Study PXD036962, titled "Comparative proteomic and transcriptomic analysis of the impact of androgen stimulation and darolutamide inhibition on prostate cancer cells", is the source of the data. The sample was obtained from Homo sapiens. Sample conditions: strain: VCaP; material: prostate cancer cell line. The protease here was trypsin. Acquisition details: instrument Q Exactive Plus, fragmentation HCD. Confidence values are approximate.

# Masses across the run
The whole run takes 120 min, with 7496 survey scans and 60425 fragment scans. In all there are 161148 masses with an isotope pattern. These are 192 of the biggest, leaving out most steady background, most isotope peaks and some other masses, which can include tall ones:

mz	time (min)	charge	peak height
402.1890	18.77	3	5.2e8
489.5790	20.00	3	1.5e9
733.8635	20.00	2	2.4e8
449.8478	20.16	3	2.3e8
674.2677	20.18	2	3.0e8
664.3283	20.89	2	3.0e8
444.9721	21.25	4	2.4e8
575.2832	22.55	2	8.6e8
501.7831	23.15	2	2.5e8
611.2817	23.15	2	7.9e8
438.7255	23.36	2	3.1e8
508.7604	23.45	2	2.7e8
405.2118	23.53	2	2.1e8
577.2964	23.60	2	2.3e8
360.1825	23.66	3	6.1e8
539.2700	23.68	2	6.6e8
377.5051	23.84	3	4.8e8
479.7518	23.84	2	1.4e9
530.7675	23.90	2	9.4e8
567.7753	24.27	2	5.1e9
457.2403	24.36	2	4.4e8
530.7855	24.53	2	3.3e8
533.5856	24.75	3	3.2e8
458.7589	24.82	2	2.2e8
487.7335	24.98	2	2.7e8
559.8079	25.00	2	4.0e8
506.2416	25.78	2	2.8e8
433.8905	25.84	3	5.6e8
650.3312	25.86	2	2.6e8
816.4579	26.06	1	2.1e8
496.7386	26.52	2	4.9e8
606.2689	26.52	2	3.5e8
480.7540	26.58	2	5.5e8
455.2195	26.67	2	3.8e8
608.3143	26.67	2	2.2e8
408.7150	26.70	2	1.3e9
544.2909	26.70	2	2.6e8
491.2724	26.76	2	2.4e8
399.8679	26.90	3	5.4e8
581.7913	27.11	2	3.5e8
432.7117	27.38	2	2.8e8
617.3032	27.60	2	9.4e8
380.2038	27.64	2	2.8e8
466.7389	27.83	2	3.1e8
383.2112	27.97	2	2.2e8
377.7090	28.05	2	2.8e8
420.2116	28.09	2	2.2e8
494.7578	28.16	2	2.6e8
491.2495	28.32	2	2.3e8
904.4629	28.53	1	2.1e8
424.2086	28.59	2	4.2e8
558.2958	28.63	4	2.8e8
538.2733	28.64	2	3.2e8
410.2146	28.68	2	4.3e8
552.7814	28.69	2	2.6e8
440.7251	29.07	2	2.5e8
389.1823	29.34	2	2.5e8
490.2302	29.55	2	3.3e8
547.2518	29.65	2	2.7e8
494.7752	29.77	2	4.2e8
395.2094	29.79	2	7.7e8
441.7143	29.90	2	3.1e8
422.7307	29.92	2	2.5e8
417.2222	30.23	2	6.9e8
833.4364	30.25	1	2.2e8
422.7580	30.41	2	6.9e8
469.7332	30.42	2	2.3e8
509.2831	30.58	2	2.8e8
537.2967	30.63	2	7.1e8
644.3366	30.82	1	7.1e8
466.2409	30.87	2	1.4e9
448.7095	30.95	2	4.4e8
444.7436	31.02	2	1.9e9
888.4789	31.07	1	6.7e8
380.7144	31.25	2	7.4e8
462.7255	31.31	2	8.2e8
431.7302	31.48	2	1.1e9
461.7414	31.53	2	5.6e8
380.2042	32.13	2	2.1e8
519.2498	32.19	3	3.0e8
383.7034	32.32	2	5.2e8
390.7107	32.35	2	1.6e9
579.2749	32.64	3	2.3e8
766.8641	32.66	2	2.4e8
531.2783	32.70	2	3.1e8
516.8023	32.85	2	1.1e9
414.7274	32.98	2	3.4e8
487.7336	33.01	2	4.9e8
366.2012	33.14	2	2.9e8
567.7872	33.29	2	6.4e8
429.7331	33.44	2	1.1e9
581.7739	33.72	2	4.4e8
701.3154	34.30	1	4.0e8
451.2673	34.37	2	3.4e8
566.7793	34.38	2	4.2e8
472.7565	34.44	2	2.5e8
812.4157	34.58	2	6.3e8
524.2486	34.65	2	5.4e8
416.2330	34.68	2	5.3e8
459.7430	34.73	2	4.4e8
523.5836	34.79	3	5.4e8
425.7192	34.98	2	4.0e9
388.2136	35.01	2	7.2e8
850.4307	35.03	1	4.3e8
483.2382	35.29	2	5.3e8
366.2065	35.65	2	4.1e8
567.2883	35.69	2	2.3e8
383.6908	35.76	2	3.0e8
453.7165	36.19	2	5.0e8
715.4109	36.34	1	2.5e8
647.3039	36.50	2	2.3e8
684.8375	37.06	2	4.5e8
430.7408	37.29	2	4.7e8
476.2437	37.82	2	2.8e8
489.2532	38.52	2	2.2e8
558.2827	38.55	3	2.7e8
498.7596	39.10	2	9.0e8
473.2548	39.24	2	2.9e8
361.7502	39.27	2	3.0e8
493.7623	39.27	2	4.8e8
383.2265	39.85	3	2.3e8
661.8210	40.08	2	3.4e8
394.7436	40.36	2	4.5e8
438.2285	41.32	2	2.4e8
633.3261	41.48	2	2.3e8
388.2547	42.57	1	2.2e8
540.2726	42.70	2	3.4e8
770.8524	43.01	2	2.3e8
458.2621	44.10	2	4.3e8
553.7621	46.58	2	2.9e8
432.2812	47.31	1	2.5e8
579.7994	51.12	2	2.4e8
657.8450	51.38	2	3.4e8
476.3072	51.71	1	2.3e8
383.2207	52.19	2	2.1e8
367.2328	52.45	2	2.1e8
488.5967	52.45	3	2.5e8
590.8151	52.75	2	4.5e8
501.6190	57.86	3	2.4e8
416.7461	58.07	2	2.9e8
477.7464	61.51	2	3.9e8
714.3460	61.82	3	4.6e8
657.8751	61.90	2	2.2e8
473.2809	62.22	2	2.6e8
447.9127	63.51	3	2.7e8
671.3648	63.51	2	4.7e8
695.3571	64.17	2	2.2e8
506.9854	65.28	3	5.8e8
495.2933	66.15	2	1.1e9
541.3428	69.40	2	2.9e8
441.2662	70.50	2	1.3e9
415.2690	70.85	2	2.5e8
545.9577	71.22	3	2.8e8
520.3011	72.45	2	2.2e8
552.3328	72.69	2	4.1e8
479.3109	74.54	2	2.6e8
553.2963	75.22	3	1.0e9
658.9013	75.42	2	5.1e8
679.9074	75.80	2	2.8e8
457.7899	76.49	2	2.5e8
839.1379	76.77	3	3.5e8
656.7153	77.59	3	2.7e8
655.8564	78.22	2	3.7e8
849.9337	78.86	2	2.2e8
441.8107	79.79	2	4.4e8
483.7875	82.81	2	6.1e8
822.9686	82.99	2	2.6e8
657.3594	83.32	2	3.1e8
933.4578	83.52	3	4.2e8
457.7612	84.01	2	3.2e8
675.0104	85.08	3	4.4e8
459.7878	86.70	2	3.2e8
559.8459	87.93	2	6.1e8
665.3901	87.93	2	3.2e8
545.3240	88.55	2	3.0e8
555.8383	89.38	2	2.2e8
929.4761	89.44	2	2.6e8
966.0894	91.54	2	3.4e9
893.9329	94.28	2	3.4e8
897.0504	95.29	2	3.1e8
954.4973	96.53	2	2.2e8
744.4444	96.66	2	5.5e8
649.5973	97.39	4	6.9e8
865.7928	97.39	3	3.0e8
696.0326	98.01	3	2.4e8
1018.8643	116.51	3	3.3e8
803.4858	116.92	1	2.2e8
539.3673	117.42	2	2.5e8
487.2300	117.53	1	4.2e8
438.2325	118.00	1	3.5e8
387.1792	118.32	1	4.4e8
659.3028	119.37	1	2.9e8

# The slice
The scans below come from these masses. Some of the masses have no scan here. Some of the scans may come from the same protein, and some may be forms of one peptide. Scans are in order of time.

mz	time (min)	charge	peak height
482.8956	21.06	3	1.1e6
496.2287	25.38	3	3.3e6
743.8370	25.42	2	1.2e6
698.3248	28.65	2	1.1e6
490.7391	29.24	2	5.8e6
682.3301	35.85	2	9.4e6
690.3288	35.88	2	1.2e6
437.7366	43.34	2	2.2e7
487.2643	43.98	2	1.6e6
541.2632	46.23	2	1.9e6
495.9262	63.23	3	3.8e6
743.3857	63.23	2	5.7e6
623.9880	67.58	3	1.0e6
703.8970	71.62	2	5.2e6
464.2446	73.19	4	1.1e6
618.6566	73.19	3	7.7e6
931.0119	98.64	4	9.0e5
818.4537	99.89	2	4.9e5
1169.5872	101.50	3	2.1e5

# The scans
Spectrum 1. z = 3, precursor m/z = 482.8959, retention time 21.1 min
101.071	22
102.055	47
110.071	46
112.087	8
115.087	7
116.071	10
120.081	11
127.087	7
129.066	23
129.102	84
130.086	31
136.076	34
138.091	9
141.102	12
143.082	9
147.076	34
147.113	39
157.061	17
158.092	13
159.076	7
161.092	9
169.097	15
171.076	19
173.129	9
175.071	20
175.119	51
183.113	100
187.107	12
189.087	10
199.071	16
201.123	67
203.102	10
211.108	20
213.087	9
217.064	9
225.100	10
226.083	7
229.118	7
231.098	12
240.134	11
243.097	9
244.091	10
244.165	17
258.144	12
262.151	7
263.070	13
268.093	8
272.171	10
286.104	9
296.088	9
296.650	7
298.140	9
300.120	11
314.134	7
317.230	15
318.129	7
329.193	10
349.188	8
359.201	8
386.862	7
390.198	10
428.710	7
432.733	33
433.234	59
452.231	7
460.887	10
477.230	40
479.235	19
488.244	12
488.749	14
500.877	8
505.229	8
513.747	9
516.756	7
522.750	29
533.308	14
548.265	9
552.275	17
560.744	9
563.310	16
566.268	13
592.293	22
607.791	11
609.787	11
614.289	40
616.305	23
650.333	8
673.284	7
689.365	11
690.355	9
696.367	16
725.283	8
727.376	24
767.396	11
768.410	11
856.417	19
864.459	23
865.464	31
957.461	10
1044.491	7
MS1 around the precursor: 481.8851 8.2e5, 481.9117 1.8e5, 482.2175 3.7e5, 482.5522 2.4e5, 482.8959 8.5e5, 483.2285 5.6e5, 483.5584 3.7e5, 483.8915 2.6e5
Ions assigned: y1 +K = 147.11 | y3 +NE = 390.20 | y4 +S = 477.23 | y5 +H = 614.29 | y6 +L = 727.38 | y7 +E = 856.42 | y7++ = 428.71 | y8 +T = 957.46 | y8++ = 479.24 | y9 +S = 1044.49 | y9++ = 522.75 | y10++ +S = 566.27 | y11++ +S = 609.79 | b2 +EV = 229.12 | y1-H2O = 129.10 | y1-NH3 = 130.09 | y2-H2O = 258.14 | y9-H2O++ = 513.75 | b2-H2O = 211.11 | b3-H2O = 298.14 | a1 = 102.06 | a2 = 201.12 | internal STE-H2O = 300.12 | internal STE = 318.13 | imm(H) = 110.07
Call: EVSSSTELHSNEK
ID confidence: secure
Next best: none in contention

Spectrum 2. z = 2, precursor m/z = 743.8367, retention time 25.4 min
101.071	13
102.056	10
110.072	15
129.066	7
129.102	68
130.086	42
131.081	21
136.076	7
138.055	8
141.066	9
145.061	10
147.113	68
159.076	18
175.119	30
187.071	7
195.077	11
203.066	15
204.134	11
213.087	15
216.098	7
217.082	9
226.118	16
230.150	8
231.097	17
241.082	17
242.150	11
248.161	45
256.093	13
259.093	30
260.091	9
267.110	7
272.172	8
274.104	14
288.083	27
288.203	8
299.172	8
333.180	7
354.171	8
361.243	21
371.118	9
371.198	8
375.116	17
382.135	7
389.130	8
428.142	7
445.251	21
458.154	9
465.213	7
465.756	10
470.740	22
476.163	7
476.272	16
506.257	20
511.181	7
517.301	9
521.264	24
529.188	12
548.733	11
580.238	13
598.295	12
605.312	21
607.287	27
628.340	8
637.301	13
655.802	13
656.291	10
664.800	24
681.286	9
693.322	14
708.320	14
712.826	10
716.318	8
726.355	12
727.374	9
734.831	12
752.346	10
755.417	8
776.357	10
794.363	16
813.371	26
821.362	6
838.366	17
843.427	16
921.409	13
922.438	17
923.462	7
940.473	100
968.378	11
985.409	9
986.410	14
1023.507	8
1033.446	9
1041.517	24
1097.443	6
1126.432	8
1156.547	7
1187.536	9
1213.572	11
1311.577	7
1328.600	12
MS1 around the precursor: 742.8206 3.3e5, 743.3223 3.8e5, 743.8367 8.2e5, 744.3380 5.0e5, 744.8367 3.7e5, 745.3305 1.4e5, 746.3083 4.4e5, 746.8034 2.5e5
Ions assigned: y1 +K = 147.11 | y2 +T = 248.16 | y3 +L = 361.24 | y4 +D = 476.27 | y5 +E = 605.31 | y7 +TH = 843.43 | y8 +P = 940.47 | y8++ = 470.74 | y9 +T = 1041.52 | y9++ = 521.26 | y10 +D = 1156.55 | y11 +G = 1213.57 | y11++ = 607.29 | y12 +N[Deamidated] = 1328.60 | y12++ = 664.80 | y13++ +S = 708.32 | b2 +AS = 159.08 | b3 +N[Deamidated] = 274.10 | b11 = 1126.43 | y1-H2O = 129.10 | y1-NH3 = 130.09 | y2-H2O = 230.15 | y9-H2O = 1023.51 | y12-NH3 = 1311.58 | y12-H2O++ = 655.80 | y12-NH3++ = 656.29 | b2-H2O = 141.07 | b3-H2O = 256.09 | b5-H2O = 428.14 | b6-H2O = 529.19 | a2 = 131.08 | prec-H2O++ = 734.83 | internal SN[Deamidated] = 203.07 | internal DT = 217.08 | internal HE = 267.11 | internal N[Deamidated]GD = 288.08 | internal SN[Deamidated]GD = 375.12 | internal HED = 382.14 | internal N[Deamidated]GDT = 389.13 | internal PTHE = 465.21 | internal PTHED = 580.24 | internal PTHEDL = 693.32 | imm(E) = 102.06 | imm(H) = 110.07
Call: ASN[Deamidated]GDTPTHEDLTK
ID confidence: secure
Next best: none in contention

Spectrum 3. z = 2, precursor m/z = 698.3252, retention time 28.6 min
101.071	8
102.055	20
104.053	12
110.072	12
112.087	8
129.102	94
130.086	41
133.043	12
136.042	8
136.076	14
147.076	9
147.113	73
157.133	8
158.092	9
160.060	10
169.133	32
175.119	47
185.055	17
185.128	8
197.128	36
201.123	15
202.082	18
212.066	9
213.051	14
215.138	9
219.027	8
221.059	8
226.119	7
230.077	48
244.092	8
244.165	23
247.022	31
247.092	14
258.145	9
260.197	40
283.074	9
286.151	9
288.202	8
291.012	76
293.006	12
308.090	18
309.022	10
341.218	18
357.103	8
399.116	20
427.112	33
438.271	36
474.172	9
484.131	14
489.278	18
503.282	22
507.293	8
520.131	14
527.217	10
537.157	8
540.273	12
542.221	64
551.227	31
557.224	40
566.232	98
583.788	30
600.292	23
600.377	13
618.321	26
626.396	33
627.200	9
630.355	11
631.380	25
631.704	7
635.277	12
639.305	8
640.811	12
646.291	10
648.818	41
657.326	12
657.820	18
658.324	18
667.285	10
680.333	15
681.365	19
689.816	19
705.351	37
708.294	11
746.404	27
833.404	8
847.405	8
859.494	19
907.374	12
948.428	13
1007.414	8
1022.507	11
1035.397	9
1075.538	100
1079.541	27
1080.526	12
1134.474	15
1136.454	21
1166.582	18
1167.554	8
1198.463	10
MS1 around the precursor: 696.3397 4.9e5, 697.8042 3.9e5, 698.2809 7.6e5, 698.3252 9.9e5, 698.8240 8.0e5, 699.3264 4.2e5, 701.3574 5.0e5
Ions assigned: y1 +K = 147.11 | y2 +L = 260.20 | y4 +NE = 503.28 | y5 +K = 631.38 | y6 +D = 746.40 | y7 +I = 859.49 | y9 +GM[Dioxidation] = 1079.54 | y9++ = 540.27 | y10 +S = 1166.58 | y10++ = 583.79 | y11++ +N = 640.81 | b2 +DN = 230.08 | b5 +SGM[Dioxidation] = 537.16 | b9 = 1007.41 | b10 +E = 1136.45 | y1-H2O = 129.10 | y1-NH3 = 130.09 | b2-H2O = 212.07 | b2-NH3 = 213.05 | b4-NH3 = 357.10 | b5-NH3 = 520.13 | a2 = 202.08 | prec-NH3++ = 689.82 | internal SGM[Dioxidation] = 308.09 | imm(E) = 102.06 | imm(M) = 104.05
Call: DNSGM[Dioxidation]IDKNELK
ID confidence: probable
Next best: none in contention

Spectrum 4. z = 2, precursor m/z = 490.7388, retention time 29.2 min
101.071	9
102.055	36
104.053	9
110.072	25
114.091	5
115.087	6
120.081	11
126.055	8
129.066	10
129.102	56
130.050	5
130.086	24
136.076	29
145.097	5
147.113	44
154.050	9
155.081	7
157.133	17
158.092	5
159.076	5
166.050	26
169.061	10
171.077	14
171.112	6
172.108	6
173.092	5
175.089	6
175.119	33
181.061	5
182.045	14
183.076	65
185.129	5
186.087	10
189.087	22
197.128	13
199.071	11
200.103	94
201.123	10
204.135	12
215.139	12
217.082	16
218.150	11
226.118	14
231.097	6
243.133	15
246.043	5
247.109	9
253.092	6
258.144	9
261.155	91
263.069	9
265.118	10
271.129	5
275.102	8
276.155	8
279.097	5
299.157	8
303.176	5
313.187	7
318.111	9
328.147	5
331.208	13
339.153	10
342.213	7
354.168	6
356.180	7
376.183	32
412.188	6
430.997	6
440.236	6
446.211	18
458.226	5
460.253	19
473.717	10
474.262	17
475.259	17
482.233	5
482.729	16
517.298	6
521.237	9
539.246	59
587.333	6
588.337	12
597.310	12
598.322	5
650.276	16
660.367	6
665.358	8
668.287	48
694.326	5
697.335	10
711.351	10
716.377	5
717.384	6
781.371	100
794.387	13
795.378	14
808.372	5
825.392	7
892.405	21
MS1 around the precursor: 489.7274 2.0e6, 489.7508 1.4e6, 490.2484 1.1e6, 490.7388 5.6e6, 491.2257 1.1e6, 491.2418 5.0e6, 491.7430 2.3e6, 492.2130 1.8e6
Ions assigned: y1 +K = 147.11 | y2 +G = 204.14 | y3 +G = 261.16 | y4 +D = 376.18 | y5 +Y = 539.25 | y6 +E = 668.29 | y7 +L = 781.37 | b2 +AQ = 200.10 | b3 +L = 313.19 | y1-H2O = 129.10 | y1-NH3 = 130.09 | y5-H2O = 521.24 | y6-H2O = 650.28 | y8-NH3 = 892.41 | y8-H2O++ = 446.21 | b2-NH3 = 183.08 | a2 = 172.11 | internal LE-CO = 215.14 | internal LE = 243.13 | internal YD = 279.10 | imm(Q) = 101.07 | imm(E) = 102.06 | imm(Y) = 136.08
Call: AQLEYDGGK
ID confidence: secure
Next best: none in contention

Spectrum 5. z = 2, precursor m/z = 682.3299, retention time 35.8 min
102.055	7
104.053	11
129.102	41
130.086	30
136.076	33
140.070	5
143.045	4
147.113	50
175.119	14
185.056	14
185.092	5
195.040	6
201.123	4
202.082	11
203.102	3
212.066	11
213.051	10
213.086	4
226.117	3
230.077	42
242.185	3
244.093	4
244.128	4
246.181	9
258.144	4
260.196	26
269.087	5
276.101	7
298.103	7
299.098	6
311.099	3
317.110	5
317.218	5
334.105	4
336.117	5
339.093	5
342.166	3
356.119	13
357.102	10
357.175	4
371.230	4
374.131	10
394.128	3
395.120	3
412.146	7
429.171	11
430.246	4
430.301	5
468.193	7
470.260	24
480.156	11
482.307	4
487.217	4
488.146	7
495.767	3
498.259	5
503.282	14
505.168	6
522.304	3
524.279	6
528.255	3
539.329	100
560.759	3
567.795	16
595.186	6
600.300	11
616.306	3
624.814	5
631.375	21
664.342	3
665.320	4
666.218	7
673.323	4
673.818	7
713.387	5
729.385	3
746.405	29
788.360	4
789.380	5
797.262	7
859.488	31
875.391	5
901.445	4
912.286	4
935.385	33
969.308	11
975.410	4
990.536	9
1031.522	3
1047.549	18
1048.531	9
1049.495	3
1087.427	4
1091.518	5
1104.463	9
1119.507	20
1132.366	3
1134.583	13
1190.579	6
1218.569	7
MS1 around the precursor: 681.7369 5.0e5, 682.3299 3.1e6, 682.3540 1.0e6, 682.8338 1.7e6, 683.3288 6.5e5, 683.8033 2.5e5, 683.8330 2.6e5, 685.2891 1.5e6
Against scan 3, the neutral mass is about 31.99 Da lighter. The peaks in common include that scan's b2, y1, y2, y4, y5, y6 and y7. Shifted by that mass, divided by the ion's charge: scan 3's b5 to 505.17, b9 to 975.41, b10 to 1104.46, y9 to 1047.55, y9++ to 524.28.
Ions assigned: y1 +K = 147.11 | y2 +L = 260.20 | y4 +NE = 503.28 | y5 +K = 631.38 | y6 +D = 746.41 | y7 +I = 859.49 | y7++ = 430.25 | y8 +M = 990.54 | y8++ = 495.77 | y9 +G = 1047.55 | y9++ = 524.28 | y10 +S = 1134.58 | y10++ = 567.80 | y11++ +N = 624.81 | b2 +DN = 230.08 | b3 +S = 317.11 | b4 +G = 374.13 | b5 +M = 505.17 | b9 = 975.41 | b10 +E = 1104.46 | y1-H2O = 129.10 | y1-NH3 = 130.09 | y2-H2O = 242.19 | y3-H2O = 371.23 | y6-NH3 = 729.39 | y11-NH3++ = 616.31 | b2-H2O = 212.07 | b2-NH3 = 213.05 | b3-H2O = 299.10 | b4-H2O = 356.12 | b4-NH3 = 357.10 | b5-NH3 = 488.15 | b10-NH3 = 1087.43 | a2 = 202.08 | prec-H2O++ = 673.32 | prec-NH3++ = 673.82 | internal NE = 244.09 | internal DK = 244.13 | internal SGM = 276.10 | internal NEL = 357.18 | internal DKNE = 487.22 | imm(E) = 102.06 | imm(M) = 104.05
Call: DNSGMIDKNELK
ID confidence: secure
Next best: none in contention

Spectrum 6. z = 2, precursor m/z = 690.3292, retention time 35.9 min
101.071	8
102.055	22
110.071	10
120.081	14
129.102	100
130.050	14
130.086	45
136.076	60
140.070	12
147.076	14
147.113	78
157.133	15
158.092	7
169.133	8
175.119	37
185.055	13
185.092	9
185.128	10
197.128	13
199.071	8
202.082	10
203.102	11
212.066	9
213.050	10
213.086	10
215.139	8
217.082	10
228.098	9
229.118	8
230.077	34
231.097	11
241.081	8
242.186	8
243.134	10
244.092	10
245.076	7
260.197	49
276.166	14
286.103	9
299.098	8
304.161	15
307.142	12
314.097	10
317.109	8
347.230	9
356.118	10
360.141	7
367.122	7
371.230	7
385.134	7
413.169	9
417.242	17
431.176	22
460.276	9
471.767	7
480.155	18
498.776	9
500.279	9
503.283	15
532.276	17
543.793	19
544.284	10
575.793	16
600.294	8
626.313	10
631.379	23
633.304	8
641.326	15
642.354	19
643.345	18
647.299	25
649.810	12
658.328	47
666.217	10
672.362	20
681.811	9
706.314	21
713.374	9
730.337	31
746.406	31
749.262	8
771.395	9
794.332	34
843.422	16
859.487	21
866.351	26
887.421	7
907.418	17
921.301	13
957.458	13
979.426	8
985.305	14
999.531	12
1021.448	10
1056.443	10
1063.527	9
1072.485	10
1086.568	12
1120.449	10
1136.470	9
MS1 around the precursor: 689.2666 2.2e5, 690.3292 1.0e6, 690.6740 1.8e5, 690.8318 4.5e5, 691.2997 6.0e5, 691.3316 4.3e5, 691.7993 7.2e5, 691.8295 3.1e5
Against scan 5, the neutral mass is about 16.00 Da heavier. Shared peaks include scan 5's b2, b3, y1, y2, y4, y5, y6 and y7. Shifted by that mass, divided by the ion's charge: that scan's b10 to 1120.45, y9++ to 532.28, y10++ to 575.79.
Ions assigned: y1 +K = 147.11 | y2 +L = 260.20 | y4 +NE = 503.28 | y5 +K = 631.38 | y6 +D = 746.41 | y7 +I = 859.49 | y9++ +GM[Oxidation] = 532.28 | y10++ +S = 575.79 | b2 +DN = 230.08 | b3 +S = 317.11 | b10 = 1120.45 | y1-H2O = 129.10 | y1-NH3 = 130.09 | y2-H2O = 242.19 | y3-H2O = 371.23 | y9-CH4SO++ = 500.28 | y10-CH4SO++ = 543.79 | b2-H2O = 212.07 | b2-NH3 = 213.05 | b3-H2O = 299.10 | b4-H2O = 356.12 | a2 = 202.08 | prec-CH4SO++ = 658.33 | prec-NH3++ = 681.81 | imm(E) = 102.06
Call: DNSGM[Oxidation]IDKNELK
ID confidence: secure
Next best: none in contention
Apparently also in the isolation window: GSTDNLM[Oxidation]DDIER [z=2] - y1 = 175.12 | y2 = 304.16 | y3 = 417.24 | y5 = 647.30 | y6 = 794.33 | y7 = 907.42

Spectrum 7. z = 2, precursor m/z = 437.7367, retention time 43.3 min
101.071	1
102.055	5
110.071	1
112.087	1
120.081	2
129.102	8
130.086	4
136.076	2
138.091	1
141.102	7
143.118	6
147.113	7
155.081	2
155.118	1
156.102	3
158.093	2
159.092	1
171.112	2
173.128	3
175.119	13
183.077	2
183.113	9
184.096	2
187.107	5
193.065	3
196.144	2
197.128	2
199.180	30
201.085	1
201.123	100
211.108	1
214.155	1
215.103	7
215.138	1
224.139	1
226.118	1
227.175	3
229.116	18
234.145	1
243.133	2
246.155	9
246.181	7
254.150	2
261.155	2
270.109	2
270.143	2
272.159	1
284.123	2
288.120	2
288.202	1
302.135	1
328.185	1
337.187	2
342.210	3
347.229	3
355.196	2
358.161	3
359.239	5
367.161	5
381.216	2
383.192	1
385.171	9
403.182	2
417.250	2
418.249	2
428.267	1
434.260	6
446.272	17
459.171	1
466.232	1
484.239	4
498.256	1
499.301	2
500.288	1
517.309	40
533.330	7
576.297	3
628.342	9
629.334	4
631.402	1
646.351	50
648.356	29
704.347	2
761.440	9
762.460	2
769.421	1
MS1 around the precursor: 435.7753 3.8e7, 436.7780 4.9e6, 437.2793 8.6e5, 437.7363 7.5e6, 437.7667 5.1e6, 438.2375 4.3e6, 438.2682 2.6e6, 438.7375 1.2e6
Ions assigned: y1 +R = 175.12 | y2 +A = 246.16 | y3 +I = 359.24 | y4 +S = 446.27 | y5 +A = 517.31 | y6 +E = 646.35 | b2 +DL = 229.12 | b3 +E = 358.16 | y1-NH3 = 158.09 | y3-NH3 = 342.21 | y5-H2O = 499.30 | y6-H2O = 628.34 | b2-H2O = 211.11 | a2 = 201.12 | internal EA-H2O = 183.08 | internal EA = 201.09 | internal LE-CO = 215.14 | internal LE = 243.13 | internal ASI-H2O = 254.15 | internal EAS-H2O = 270.11 | internal ASI = 272.16 | internal EAS = 288.12 | imm(E) = 102.06 | imm(R-NH3) = 112.09
Call: DLEASIAR
ID confidence: secure
Next best: none in contention

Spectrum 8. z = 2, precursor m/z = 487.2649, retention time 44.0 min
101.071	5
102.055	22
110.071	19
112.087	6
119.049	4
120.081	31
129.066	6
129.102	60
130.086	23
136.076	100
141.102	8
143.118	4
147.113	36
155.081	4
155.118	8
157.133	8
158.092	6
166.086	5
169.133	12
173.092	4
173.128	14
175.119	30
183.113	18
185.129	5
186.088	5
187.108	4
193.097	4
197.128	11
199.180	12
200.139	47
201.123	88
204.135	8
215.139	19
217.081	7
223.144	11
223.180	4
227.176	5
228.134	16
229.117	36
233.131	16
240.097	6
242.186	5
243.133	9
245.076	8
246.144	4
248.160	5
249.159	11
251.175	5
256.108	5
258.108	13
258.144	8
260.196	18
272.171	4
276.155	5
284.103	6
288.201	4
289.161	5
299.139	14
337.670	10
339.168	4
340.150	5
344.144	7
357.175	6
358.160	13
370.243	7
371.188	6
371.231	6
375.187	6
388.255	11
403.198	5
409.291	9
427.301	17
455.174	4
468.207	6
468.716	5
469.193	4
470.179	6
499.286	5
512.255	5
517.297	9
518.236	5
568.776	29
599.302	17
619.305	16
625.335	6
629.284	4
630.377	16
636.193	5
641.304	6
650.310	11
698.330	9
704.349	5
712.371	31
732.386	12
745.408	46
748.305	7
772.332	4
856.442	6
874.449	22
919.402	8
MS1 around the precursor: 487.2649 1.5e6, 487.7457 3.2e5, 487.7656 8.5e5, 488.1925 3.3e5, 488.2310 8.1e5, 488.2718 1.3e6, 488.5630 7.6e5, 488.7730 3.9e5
Ions assigned: y1 +K = 147.11 | y2 +L = 260.20 | y3 +Q = 388.26 | y4 +E = 517.30 | y5 +L = 630.38 | y6 +D = 745.41 | y7 +E = 874.45 | b2 +VE = 229.12 | b3 +D = 344.14 | y1-H2O = 129.10 | y1-NH3 = 130.09 | y2-H2O = 242.19 | y3-H2O = 370.24 | y3-NH3 = 371.23 | y4-H2O = 499.29 | y7-H2O = 856.44 | a2 = 201.12 | internal EDL-H2O = 340.15 | internal EDL = 358.16 | imm(Q) = 101.07 | imm(E) = 102.06
Call: VEDLEQLK
ID confidence: secure
Next best: none in contention

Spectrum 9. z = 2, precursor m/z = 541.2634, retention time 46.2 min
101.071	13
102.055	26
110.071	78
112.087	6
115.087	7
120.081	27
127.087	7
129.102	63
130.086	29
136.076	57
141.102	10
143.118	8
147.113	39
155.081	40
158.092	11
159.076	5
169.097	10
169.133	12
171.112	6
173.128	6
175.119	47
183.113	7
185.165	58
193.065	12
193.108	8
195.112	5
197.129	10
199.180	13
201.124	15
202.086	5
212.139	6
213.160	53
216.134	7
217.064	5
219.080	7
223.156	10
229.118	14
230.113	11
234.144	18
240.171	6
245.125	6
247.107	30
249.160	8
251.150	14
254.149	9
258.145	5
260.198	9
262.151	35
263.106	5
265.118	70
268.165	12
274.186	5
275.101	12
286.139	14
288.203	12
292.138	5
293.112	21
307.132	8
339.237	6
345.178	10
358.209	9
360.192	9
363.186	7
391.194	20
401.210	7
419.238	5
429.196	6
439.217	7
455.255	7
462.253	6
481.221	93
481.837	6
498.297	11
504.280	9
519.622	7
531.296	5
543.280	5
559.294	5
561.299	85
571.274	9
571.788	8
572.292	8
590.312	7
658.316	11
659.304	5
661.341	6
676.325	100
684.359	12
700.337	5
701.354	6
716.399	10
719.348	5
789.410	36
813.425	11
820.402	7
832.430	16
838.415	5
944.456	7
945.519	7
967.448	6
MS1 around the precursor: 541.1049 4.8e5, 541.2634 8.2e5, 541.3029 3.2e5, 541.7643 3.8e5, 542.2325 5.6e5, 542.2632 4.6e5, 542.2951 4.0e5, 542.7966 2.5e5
Ions assigned: y1 +R = 175.12 | y2 +S = 262.15 | y3 +E = 391.19 | y4 +L = 504.28 | y5 +G = 561.30 | y6 +D = 676.33 | y7 +I = 789.41 | b2 +EY = 293.11 | y1-NH3 = 158.09 | y2-NH3 = 245.13 | y6-H2O = 658.32 | y6-NH3 = 659.30 | b2-H2O = 275.10 | a1 = 102.06 | a2 = 265.12 | internal IDG = 286.14 | imm(R-NH3) = 112.09 | imm(Y) = 136.08
Call: EYIDGLESR
ID confidence: secure
Next best: none in contention

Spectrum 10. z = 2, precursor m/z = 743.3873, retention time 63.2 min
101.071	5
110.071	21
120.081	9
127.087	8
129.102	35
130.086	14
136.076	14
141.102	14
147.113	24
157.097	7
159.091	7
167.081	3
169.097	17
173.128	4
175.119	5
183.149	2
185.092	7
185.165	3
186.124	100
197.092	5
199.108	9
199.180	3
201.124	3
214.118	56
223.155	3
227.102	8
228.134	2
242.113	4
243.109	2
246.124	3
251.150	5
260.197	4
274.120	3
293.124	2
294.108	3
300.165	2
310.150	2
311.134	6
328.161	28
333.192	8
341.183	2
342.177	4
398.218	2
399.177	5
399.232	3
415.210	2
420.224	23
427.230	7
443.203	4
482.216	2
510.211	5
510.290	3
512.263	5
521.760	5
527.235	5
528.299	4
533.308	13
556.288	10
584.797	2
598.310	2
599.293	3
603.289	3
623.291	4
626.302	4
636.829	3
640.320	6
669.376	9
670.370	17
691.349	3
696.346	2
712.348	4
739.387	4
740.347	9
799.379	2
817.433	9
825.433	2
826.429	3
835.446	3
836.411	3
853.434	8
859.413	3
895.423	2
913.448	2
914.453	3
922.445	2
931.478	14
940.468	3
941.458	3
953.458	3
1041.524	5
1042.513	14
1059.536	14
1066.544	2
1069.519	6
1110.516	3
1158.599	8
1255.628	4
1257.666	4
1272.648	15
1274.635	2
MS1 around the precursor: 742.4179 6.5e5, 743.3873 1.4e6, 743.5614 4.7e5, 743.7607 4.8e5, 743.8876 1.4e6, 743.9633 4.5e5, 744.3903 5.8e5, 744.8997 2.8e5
Ions assigned: y1 +K = 147.11 | y2 +W = 333.19 | y3 +S = 420.22 | y4 +I = 533.31 | y5 +H = 670.37 | y6 +F = 817.43 | y7 +N = 931.48 | y8 +Q = 1059.54 | y9 +V = 1158.60 | y10 +N = 1272.65 | y10++ = 636.83 | b2 +NV = 214.12 | b3 +N = 328.16 | b4 +V = 427.23 | b8 = 953.46 | b9 +I = 1066.54 | y1-H2O = 129.10 | y1-NH3 = 130.09 | y7-NH3 = 914.45 | y8-H2O = 1041.52 | y8-NH3 = 1042.51 | y8-NH3++ = 521.76 | y10-NH3 = 1255.63 | b2-NH3 = 197.09 | b3-H2O = 310.15 | b3-NH3 = 311.13 | b7-NH3 = 799.38 | a2 = 186.12 | a3 = 300.17 | a4 = 399.23 | internal IS-CO = 173.13 | internal IS = 201.12 | internal HI-CO = 223.16 | internal VQ = 228.13 | internal QN = 243.11 | internal SW-CO = 246.12 | internal HI = 251.15 | internal SW = 274.12 | internal NVQ = 342.18 | internal FHI = 398.22 | internal NFH = 399.18 | internal NFHI = 512.26 | internal QNFH = 527.24 | imm(Q) = 101.07 | imm(H) = 110.07 | imm(F) = 120.08 | imm(W) = 159.09
Call: NVNVQNFHISWK
ID confidence: secure
Next best: none in contention

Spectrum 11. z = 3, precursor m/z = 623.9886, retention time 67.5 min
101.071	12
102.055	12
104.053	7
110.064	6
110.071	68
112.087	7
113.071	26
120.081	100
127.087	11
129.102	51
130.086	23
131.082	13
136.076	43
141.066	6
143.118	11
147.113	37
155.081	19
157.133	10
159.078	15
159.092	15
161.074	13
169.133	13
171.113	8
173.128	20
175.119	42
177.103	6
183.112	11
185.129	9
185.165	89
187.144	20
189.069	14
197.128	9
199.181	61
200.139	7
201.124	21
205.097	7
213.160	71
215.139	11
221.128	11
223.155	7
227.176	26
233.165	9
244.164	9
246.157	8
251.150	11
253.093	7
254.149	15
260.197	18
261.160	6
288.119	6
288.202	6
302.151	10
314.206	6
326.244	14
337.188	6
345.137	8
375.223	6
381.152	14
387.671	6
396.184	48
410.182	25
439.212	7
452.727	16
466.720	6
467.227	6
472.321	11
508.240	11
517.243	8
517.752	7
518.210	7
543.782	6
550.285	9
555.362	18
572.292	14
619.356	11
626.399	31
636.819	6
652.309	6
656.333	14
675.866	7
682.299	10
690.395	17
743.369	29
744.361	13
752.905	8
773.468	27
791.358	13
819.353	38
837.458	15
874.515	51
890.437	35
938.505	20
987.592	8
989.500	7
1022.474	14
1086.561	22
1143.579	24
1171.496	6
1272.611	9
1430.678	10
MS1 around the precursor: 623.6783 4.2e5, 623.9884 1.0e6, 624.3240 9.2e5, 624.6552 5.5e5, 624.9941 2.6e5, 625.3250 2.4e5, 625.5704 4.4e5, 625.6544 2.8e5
Ions assigned: y1 +R = 175.12 | y2 +A = 246.16 | y4 +LL = 472.32 | y5 +M[Oxidation] = 619.36 | y6 +A = 690.40 | y7 +F = 837.46 | y8 +T = 938.51 | b2 +GM = 189.07 | b3 +L = 302.15 | b4 +H = 439.21 | b6 +QD = 682.30 | b7 +H = 819.35 | b7++ = 410.18 | b8++ +I = 466.72 | b9++ +T = 517.24 | y5-CH4SO = 555.36 | y6-CH4SO = 626.40 | y6-NH3++ = 337.19 | y7-CH4SO = 773.47 | y8-CH4SO = 874.52 | y9-CH4SO = 987.59 | b9-H2O++ = 508.24 | a2 = 161.07 | a7 = 791.36 | internal HQD = 381.15 | internal HQDH = 518.21 | imm(Q) = 101.07 | imm(M) = 104.05 | imm(H) = 110.07 | imm(R-NH3) = 112.09 | imm(F) = 120.08
Call: GMLHQDHITFAM[Oxidation]LLAR
ID confidence: secure
Next best: none in contention

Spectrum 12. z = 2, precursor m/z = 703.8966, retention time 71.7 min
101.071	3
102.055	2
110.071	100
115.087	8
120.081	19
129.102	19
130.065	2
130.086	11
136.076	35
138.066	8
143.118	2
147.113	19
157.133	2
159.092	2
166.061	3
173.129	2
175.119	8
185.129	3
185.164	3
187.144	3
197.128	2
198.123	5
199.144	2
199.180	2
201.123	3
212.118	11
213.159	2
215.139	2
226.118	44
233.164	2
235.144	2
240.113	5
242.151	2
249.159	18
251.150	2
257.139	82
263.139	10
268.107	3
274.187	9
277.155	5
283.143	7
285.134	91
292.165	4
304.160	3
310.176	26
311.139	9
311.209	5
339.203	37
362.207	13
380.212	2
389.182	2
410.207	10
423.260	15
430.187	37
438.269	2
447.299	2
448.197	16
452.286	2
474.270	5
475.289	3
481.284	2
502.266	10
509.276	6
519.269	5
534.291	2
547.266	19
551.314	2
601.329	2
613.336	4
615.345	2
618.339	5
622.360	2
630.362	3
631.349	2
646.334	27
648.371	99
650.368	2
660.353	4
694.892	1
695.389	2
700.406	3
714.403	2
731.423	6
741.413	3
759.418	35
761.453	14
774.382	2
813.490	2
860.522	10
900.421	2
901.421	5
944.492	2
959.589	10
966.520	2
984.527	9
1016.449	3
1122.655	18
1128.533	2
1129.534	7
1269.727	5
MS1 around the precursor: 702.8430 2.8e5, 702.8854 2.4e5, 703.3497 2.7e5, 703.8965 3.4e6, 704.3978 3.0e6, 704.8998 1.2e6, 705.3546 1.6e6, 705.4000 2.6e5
Ions assigned: y1 +K = 147.11 | y2 +Y = 310.18 | y3 +I = 423.26 | y4 +Q = 551.31 | y5 +P = 648.37 | y6 +I = 761.45 | y7 +V = 860.52 | y8 +V = 959.59 | y9 +Y = 1122.66 | y10 +F = 1269.73 | b2 +HF = 285.13 | b3 +Y = 448.20 | b4 +V = 547.27 | b5 +V = 646.33 | b6 +I = 759.42 | b6++ = 380.21 | b8 +PQ = 984.53 | y1-H2O = 129.10 | y1-NH3 = 130.09 | y2-H2O = 292.17 | y4-NH3 = 534.29 | y5-NH3 = 631.35 | b3-H2O = 430.19 | b6-H2O = 741.41 | b8-H2O = 966.52 | a2 = 257.14 | a4 = 519.27 | a5 = 618.34 | a6 = 731.42 | prec-H2O++ = 694.89 | internal VI-CO = 185.16 | internal PQ-CO = 198.12 | internal VV = 199.14 | internal VI = 213.16 | internal PQ = 226.12 | internal YV-CO = 235.14 | internal QI = 242.15 | internal IY-CO = 249.16 | internal YV = 263.14 | internal IY = 277.16 | internal FY-CO = 283.14 | internal FY = 311.14 | internal IPQ = 339.20 | internal YVV = 362.21 | internal FYV = 410.21 | internal VIPQ = 438.27 | internal IPQI = 452.29 | internal YVVI = 475.29 | internal PQIY = 502.27 | internal FYVV = 509.28 | imm(Q) = 101.07 | imm(H) = 110.07 | imm(F) = 120.08 | imm(Y) = 136.08 | prec-H2O++ M+1 = 695.39
Call: HFYVVIPQIYK
ID confidence: secure
Next best: none in contention

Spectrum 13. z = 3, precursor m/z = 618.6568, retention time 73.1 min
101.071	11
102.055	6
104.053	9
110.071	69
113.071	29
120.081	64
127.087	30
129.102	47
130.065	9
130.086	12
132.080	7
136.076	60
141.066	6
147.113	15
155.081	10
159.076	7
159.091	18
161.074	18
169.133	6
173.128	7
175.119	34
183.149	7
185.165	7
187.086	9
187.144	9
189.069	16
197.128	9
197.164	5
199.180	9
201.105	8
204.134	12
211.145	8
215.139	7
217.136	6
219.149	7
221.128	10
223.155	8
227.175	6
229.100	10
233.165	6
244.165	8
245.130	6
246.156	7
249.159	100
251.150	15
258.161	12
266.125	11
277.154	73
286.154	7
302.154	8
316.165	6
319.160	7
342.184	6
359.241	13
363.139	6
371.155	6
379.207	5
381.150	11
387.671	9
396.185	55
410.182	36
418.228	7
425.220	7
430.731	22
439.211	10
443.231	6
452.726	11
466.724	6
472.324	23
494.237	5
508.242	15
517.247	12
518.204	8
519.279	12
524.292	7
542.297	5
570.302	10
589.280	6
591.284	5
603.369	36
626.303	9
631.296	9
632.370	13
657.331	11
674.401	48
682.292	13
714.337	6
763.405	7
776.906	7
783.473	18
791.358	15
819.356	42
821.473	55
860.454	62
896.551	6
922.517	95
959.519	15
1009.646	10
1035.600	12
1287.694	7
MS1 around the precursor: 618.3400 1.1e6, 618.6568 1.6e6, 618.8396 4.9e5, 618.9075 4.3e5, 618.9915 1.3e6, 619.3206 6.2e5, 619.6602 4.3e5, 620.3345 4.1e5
Against scan 11, this peptide measures about 16.00 Da lighter. The peaks in common include that scan's b6, b7, b7++, b8++, b9++, y1, y2 and y4. Moved by the same mass: that scan's y5 to 603.37, y6 to 674.40, y7 to 821.47, y8 to 922.52.
Ions assigned: y1 +R = 175.12 | y2 +A = 246.16 | y3 +L = 359.24 | y4 +L = 472.32 | y5 +M = 603.37 | y6 +A = 674.40 | y7 +F = 821.47 | y8 +T = 922.52 | y9 +I = 1035.60 | y11 +DH = 1287.69 | y13++ +HQ = 776.91 | b2 +GM = 189.07 | b3 +L = 302.15 | b4 +H = 439.21 | b6 +QD = 682.29 | b7 +H = 819.36 | b7++ = 410.18 | b8++ +I = 466.72 | b9++ +T = 517.25 | b11++ +FA = 626.30 | b9-H2O++ = 508.24 | a2 = 161.07 | a7 = 791.36 | internal LHQ = 379.21 | internal HQD = 381.15 | internal LHQD = 494.24 | imm(Q) = 101.07 | imm(M) = 104.05 | imm(H) = 110.07 | imm(F) = 120.08
Call: GMLHQDHITFAMLLAR
ID confidence: secure
Next best: none in contention

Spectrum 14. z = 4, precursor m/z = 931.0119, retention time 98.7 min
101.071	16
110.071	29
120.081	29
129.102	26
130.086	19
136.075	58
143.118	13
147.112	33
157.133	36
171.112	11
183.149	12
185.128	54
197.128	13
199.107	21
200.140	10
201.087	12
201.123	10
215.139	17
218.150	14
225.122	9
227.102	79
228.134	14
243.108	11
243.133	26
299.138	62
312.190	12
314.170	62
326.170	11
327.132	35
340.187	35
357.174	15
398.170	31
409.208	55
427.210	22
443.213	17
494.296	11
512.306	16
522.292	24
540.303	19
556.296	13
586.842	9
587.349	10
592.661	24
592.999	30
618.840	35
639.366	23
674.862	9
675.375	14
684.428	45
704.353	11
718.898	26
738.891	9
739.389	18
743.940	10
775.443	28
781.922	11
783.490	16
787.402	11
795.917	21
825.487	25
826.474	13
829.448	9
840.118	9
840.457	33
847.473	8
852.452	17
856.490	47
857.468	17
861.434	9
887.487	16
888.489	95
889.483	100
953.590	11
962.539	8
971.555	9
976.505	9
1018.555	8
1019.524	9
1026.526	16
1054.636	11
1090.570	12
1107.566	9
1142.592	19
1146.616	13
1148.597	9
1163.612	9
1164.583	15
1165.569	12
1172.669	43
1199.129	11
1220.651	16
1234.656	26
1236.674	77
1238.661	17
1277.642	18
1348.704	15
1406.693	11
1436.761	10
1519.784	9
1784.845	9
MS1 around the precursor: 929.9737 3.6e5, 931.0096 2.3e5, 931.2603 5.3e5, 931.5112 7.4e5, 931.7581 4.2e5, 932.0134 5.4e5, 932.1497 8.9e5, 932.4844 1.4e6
Ions assigned: y1 +K = 147.11 | y2 +A = 218.15 | y8 = 889.48 | y9 +H = 1026.53 | y11 +PI = 1236.67 | y11++ = 618.84 | y12++ +L = 675.38 | y13++ +S = 718.90 | y14++ +I = 775.44 | y16++ +PE = 888.49 | y16+++ = 592.66 | b2 +IA = 185.13 | b3 +E = 314.17 | b5 +LE = 556.30 | b10 = 1107.57 | b11 +L = 1220.65 | b12 +Q = 1348.70 | b12++ = 674.86 | b13++ +Q = 738.89 | b14++ +N = 795.92 | b15++ +I = 852.45 | y1-H2O = 129.10 | y1-NH3 = 130.09 | y2-H2O = 200.14 | y2-NH3 = 201.12 | y9-CH4SO = 962.54 | y11-CH4SO = 1172.67 | y11-CH4SO++ = 586.84 | y16-CH4SO++ = 856.49 | b14-NH3++ = 787.40 | b22-NH3++ = 1234.66 | a2 = 157.13 | internal EIP = 340.19 | internal NIE = 357.17 | internal AELE = 443.21 | internal PEISL = 540.30 | imm(Q) = 101.07 | imm(H) = 110.07 | y11-CH4SO++ M+1 = 587.35 | y16+++ M+1 = 593.00
Call: IAELEMGLLHLQQNIEIPEISLPIHPM[Oxidation]ITNVAK
ID confidence: secure
Next best: none in contention

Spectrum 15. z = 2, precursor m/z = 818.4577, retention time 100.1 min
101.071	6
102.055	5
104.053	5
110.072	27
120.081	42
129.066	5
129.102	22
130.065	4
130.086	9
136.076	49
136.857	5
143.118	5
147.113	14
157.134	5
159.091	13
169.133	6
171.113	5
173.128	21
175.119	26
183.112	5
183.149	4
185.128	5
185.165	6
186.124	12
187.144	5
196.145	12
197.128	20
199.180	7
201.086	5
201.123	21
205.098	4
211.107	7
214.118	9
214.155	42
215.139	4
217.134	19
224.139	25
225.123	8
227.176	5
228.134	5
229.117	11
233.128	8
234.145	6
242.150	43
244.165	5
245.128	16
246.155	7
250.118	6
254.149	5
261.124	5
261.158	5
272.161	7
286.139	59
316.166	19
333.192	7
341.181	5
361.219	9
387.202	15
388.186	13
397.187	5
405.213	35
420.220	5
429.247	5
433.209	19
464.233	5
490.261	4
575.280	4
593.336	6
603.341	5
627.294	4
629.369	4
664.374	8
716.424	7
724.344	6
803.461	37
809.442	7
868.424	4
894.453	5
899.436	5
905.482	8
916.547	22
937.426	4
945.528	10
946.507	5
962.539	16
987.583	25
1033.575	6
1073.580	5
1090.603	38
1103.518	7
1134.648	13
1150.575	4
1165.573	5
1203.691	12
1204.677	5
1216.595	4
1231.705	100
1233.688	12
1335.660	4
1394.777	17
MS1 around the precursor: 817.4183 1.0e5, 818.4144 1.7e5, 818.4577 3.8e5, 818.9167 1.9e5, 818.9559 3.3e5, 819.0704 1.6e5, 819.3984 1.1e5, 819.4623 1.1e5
Ions assigned: y1 +R = 175.12 | y3 +SV = 361.22 | y4 +E = 490.26 | y5 +I = 603.34 | y6 +L = 716.42 | y7 +S = 803.46 | y8 +I = 916.55 | y9 +A = 987.58 | y10 +F = 1134.65 | y11 +P = 1231.71 | y12 +Y = 1394.78 | b2 +QL = 242.15 | b3 +Y = 405.21 | b9 = 1033.58 | b2-H2O = 224.14 | b2-NH3 = 225.12 | b3-H2O = 387.20 | b3-NH3 = 388.19 | a1 = 101.07 | a2 = 214.16 | internal AI-CO = 157.13 | internal IS-CO = 173.13 | internal IS-H2O = 183.11 | internal AI = 185.13 | internal LI-CO = 199.18 | internal IS = 201.12 | internal PF-CO = 217.13 | internal LI = 227.18 | internal YP-CO = 233.13 | internal PF = 245.13 | internal AIS-H2O = 254.15 | internal YP = 261.12 | internal AIS = 272.16 | internal PFA = 316.17 | internal PFAI = 429.25 | internal PFAISL = 629.37 | imm(E) = 102.06 | imm(F) = 120.08 | imm(Y) = 136.08
Call: QLYPFAISLIESVR
ID confidence: secure
Next best: none in contention

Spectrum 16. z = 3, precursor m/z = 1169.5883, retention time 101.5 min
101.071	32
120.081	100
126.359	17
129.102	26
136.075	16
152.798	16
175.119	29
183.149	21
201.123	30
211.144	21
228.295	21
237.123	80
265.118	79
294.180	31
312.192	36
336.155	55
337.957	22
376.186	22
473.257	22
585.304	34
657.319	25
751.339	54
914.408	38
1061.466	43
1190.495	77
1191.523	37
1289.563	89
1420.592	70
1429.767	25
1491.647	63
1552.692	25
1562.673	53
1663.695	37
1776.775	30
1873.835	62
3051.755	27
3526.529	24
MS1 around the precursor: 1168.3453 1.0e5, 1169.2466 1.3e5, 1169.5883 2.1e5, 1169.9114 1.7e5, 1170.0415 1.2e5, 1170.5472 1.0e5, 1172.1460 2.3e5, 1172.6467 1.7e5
Ions assigned: y1 +R = 175.12 | y6 = 751.34 | y7 +Y = 914.41 | y8 +F = 1061.47 | y9 +E = 1190.50 | y10 +V = 1289.56 | y11 +M = 1420.59 | y12 +A = 1491.65 | y13 +A = 1562.67 | y16 +PLT = 1873.84 | internal TYA = 336.16 | internal VEF = 376.19 | internal PLTAAM = 585.30 | imm(Q) = 101.07 | imm(F) = 120.08 | imm(Y) = 136.08
Call: AM[Oxidation]LRLIPSLRTYAEPLTAAMVEFYTMSQER as its M+2 isotope
ID confidence: probable
Next best: none in contention

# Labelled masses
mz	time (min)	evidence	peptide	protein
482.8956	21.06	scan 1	EVSSSTELHSNEK	PLCG1
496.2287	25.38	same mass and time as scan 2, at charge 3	ASN[Deamidated]GDTPTHEDLTK	EPB41
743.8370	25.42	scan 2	ASN[Deamidated]GDTPTHEDLTK	EPB41
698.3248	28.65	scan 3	DNSGM[Dioxidation]IDKNELK	PDCD6
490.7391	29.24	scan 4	AQLEYDGGK	FGD4
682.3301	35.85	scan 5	DNSGMIDKNELK	PDCD6
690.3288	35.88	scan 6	DNSGM[Oxidation]IDKNELK	PDCD6
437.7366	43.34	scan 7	DLEASIAR	DYNC1H1
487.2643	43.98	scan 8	VEDLEQLK	PCNT
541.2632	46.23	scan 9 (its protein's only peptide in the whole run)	EYIDGLESR	CREB3L4 (rests on one peptide)
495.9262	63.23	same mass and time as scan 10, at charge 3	NVNVQNFHISWK	ACTN4
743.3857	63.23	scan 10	NVNVQNFHISWK	ACTN4
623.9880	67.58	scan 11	GMLHQDHITFAM[Oxidation]LLAR	DYNC1H1
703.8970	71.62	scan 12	HFYVVIPQIYK	FNBP1L
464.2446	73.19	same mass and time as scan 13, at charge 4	GMLHQDHITFAMLLAR	DYNC1H1
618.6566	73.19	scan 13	GMLHQDHITFAMLLAR	DYNC1H1
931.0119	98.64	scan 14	IAELEMGLLHLQQNIEIPEISLPIHPM[Oxidation]ITNVAK	DYNC1H1
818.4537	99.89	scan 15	QLYPFAISLIESVR	DYNC1H1
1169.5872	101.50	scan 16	AM[Oxidation]LRLIPSLRTYAEPLTAAMVEFYTMSQER as its M+2 isotope	DYNC1H1

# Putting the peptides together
- Scans 7, 11, 13, 14, 15 and 16: 5 peptides of Cytoplasmic dynein 1 heavy chain 1 (DYNC1H1, Q14204). These scans cover residues 186-218, 773-786, 2754-2783, 3439-3446 and 3874-3889 of its 4646 residues.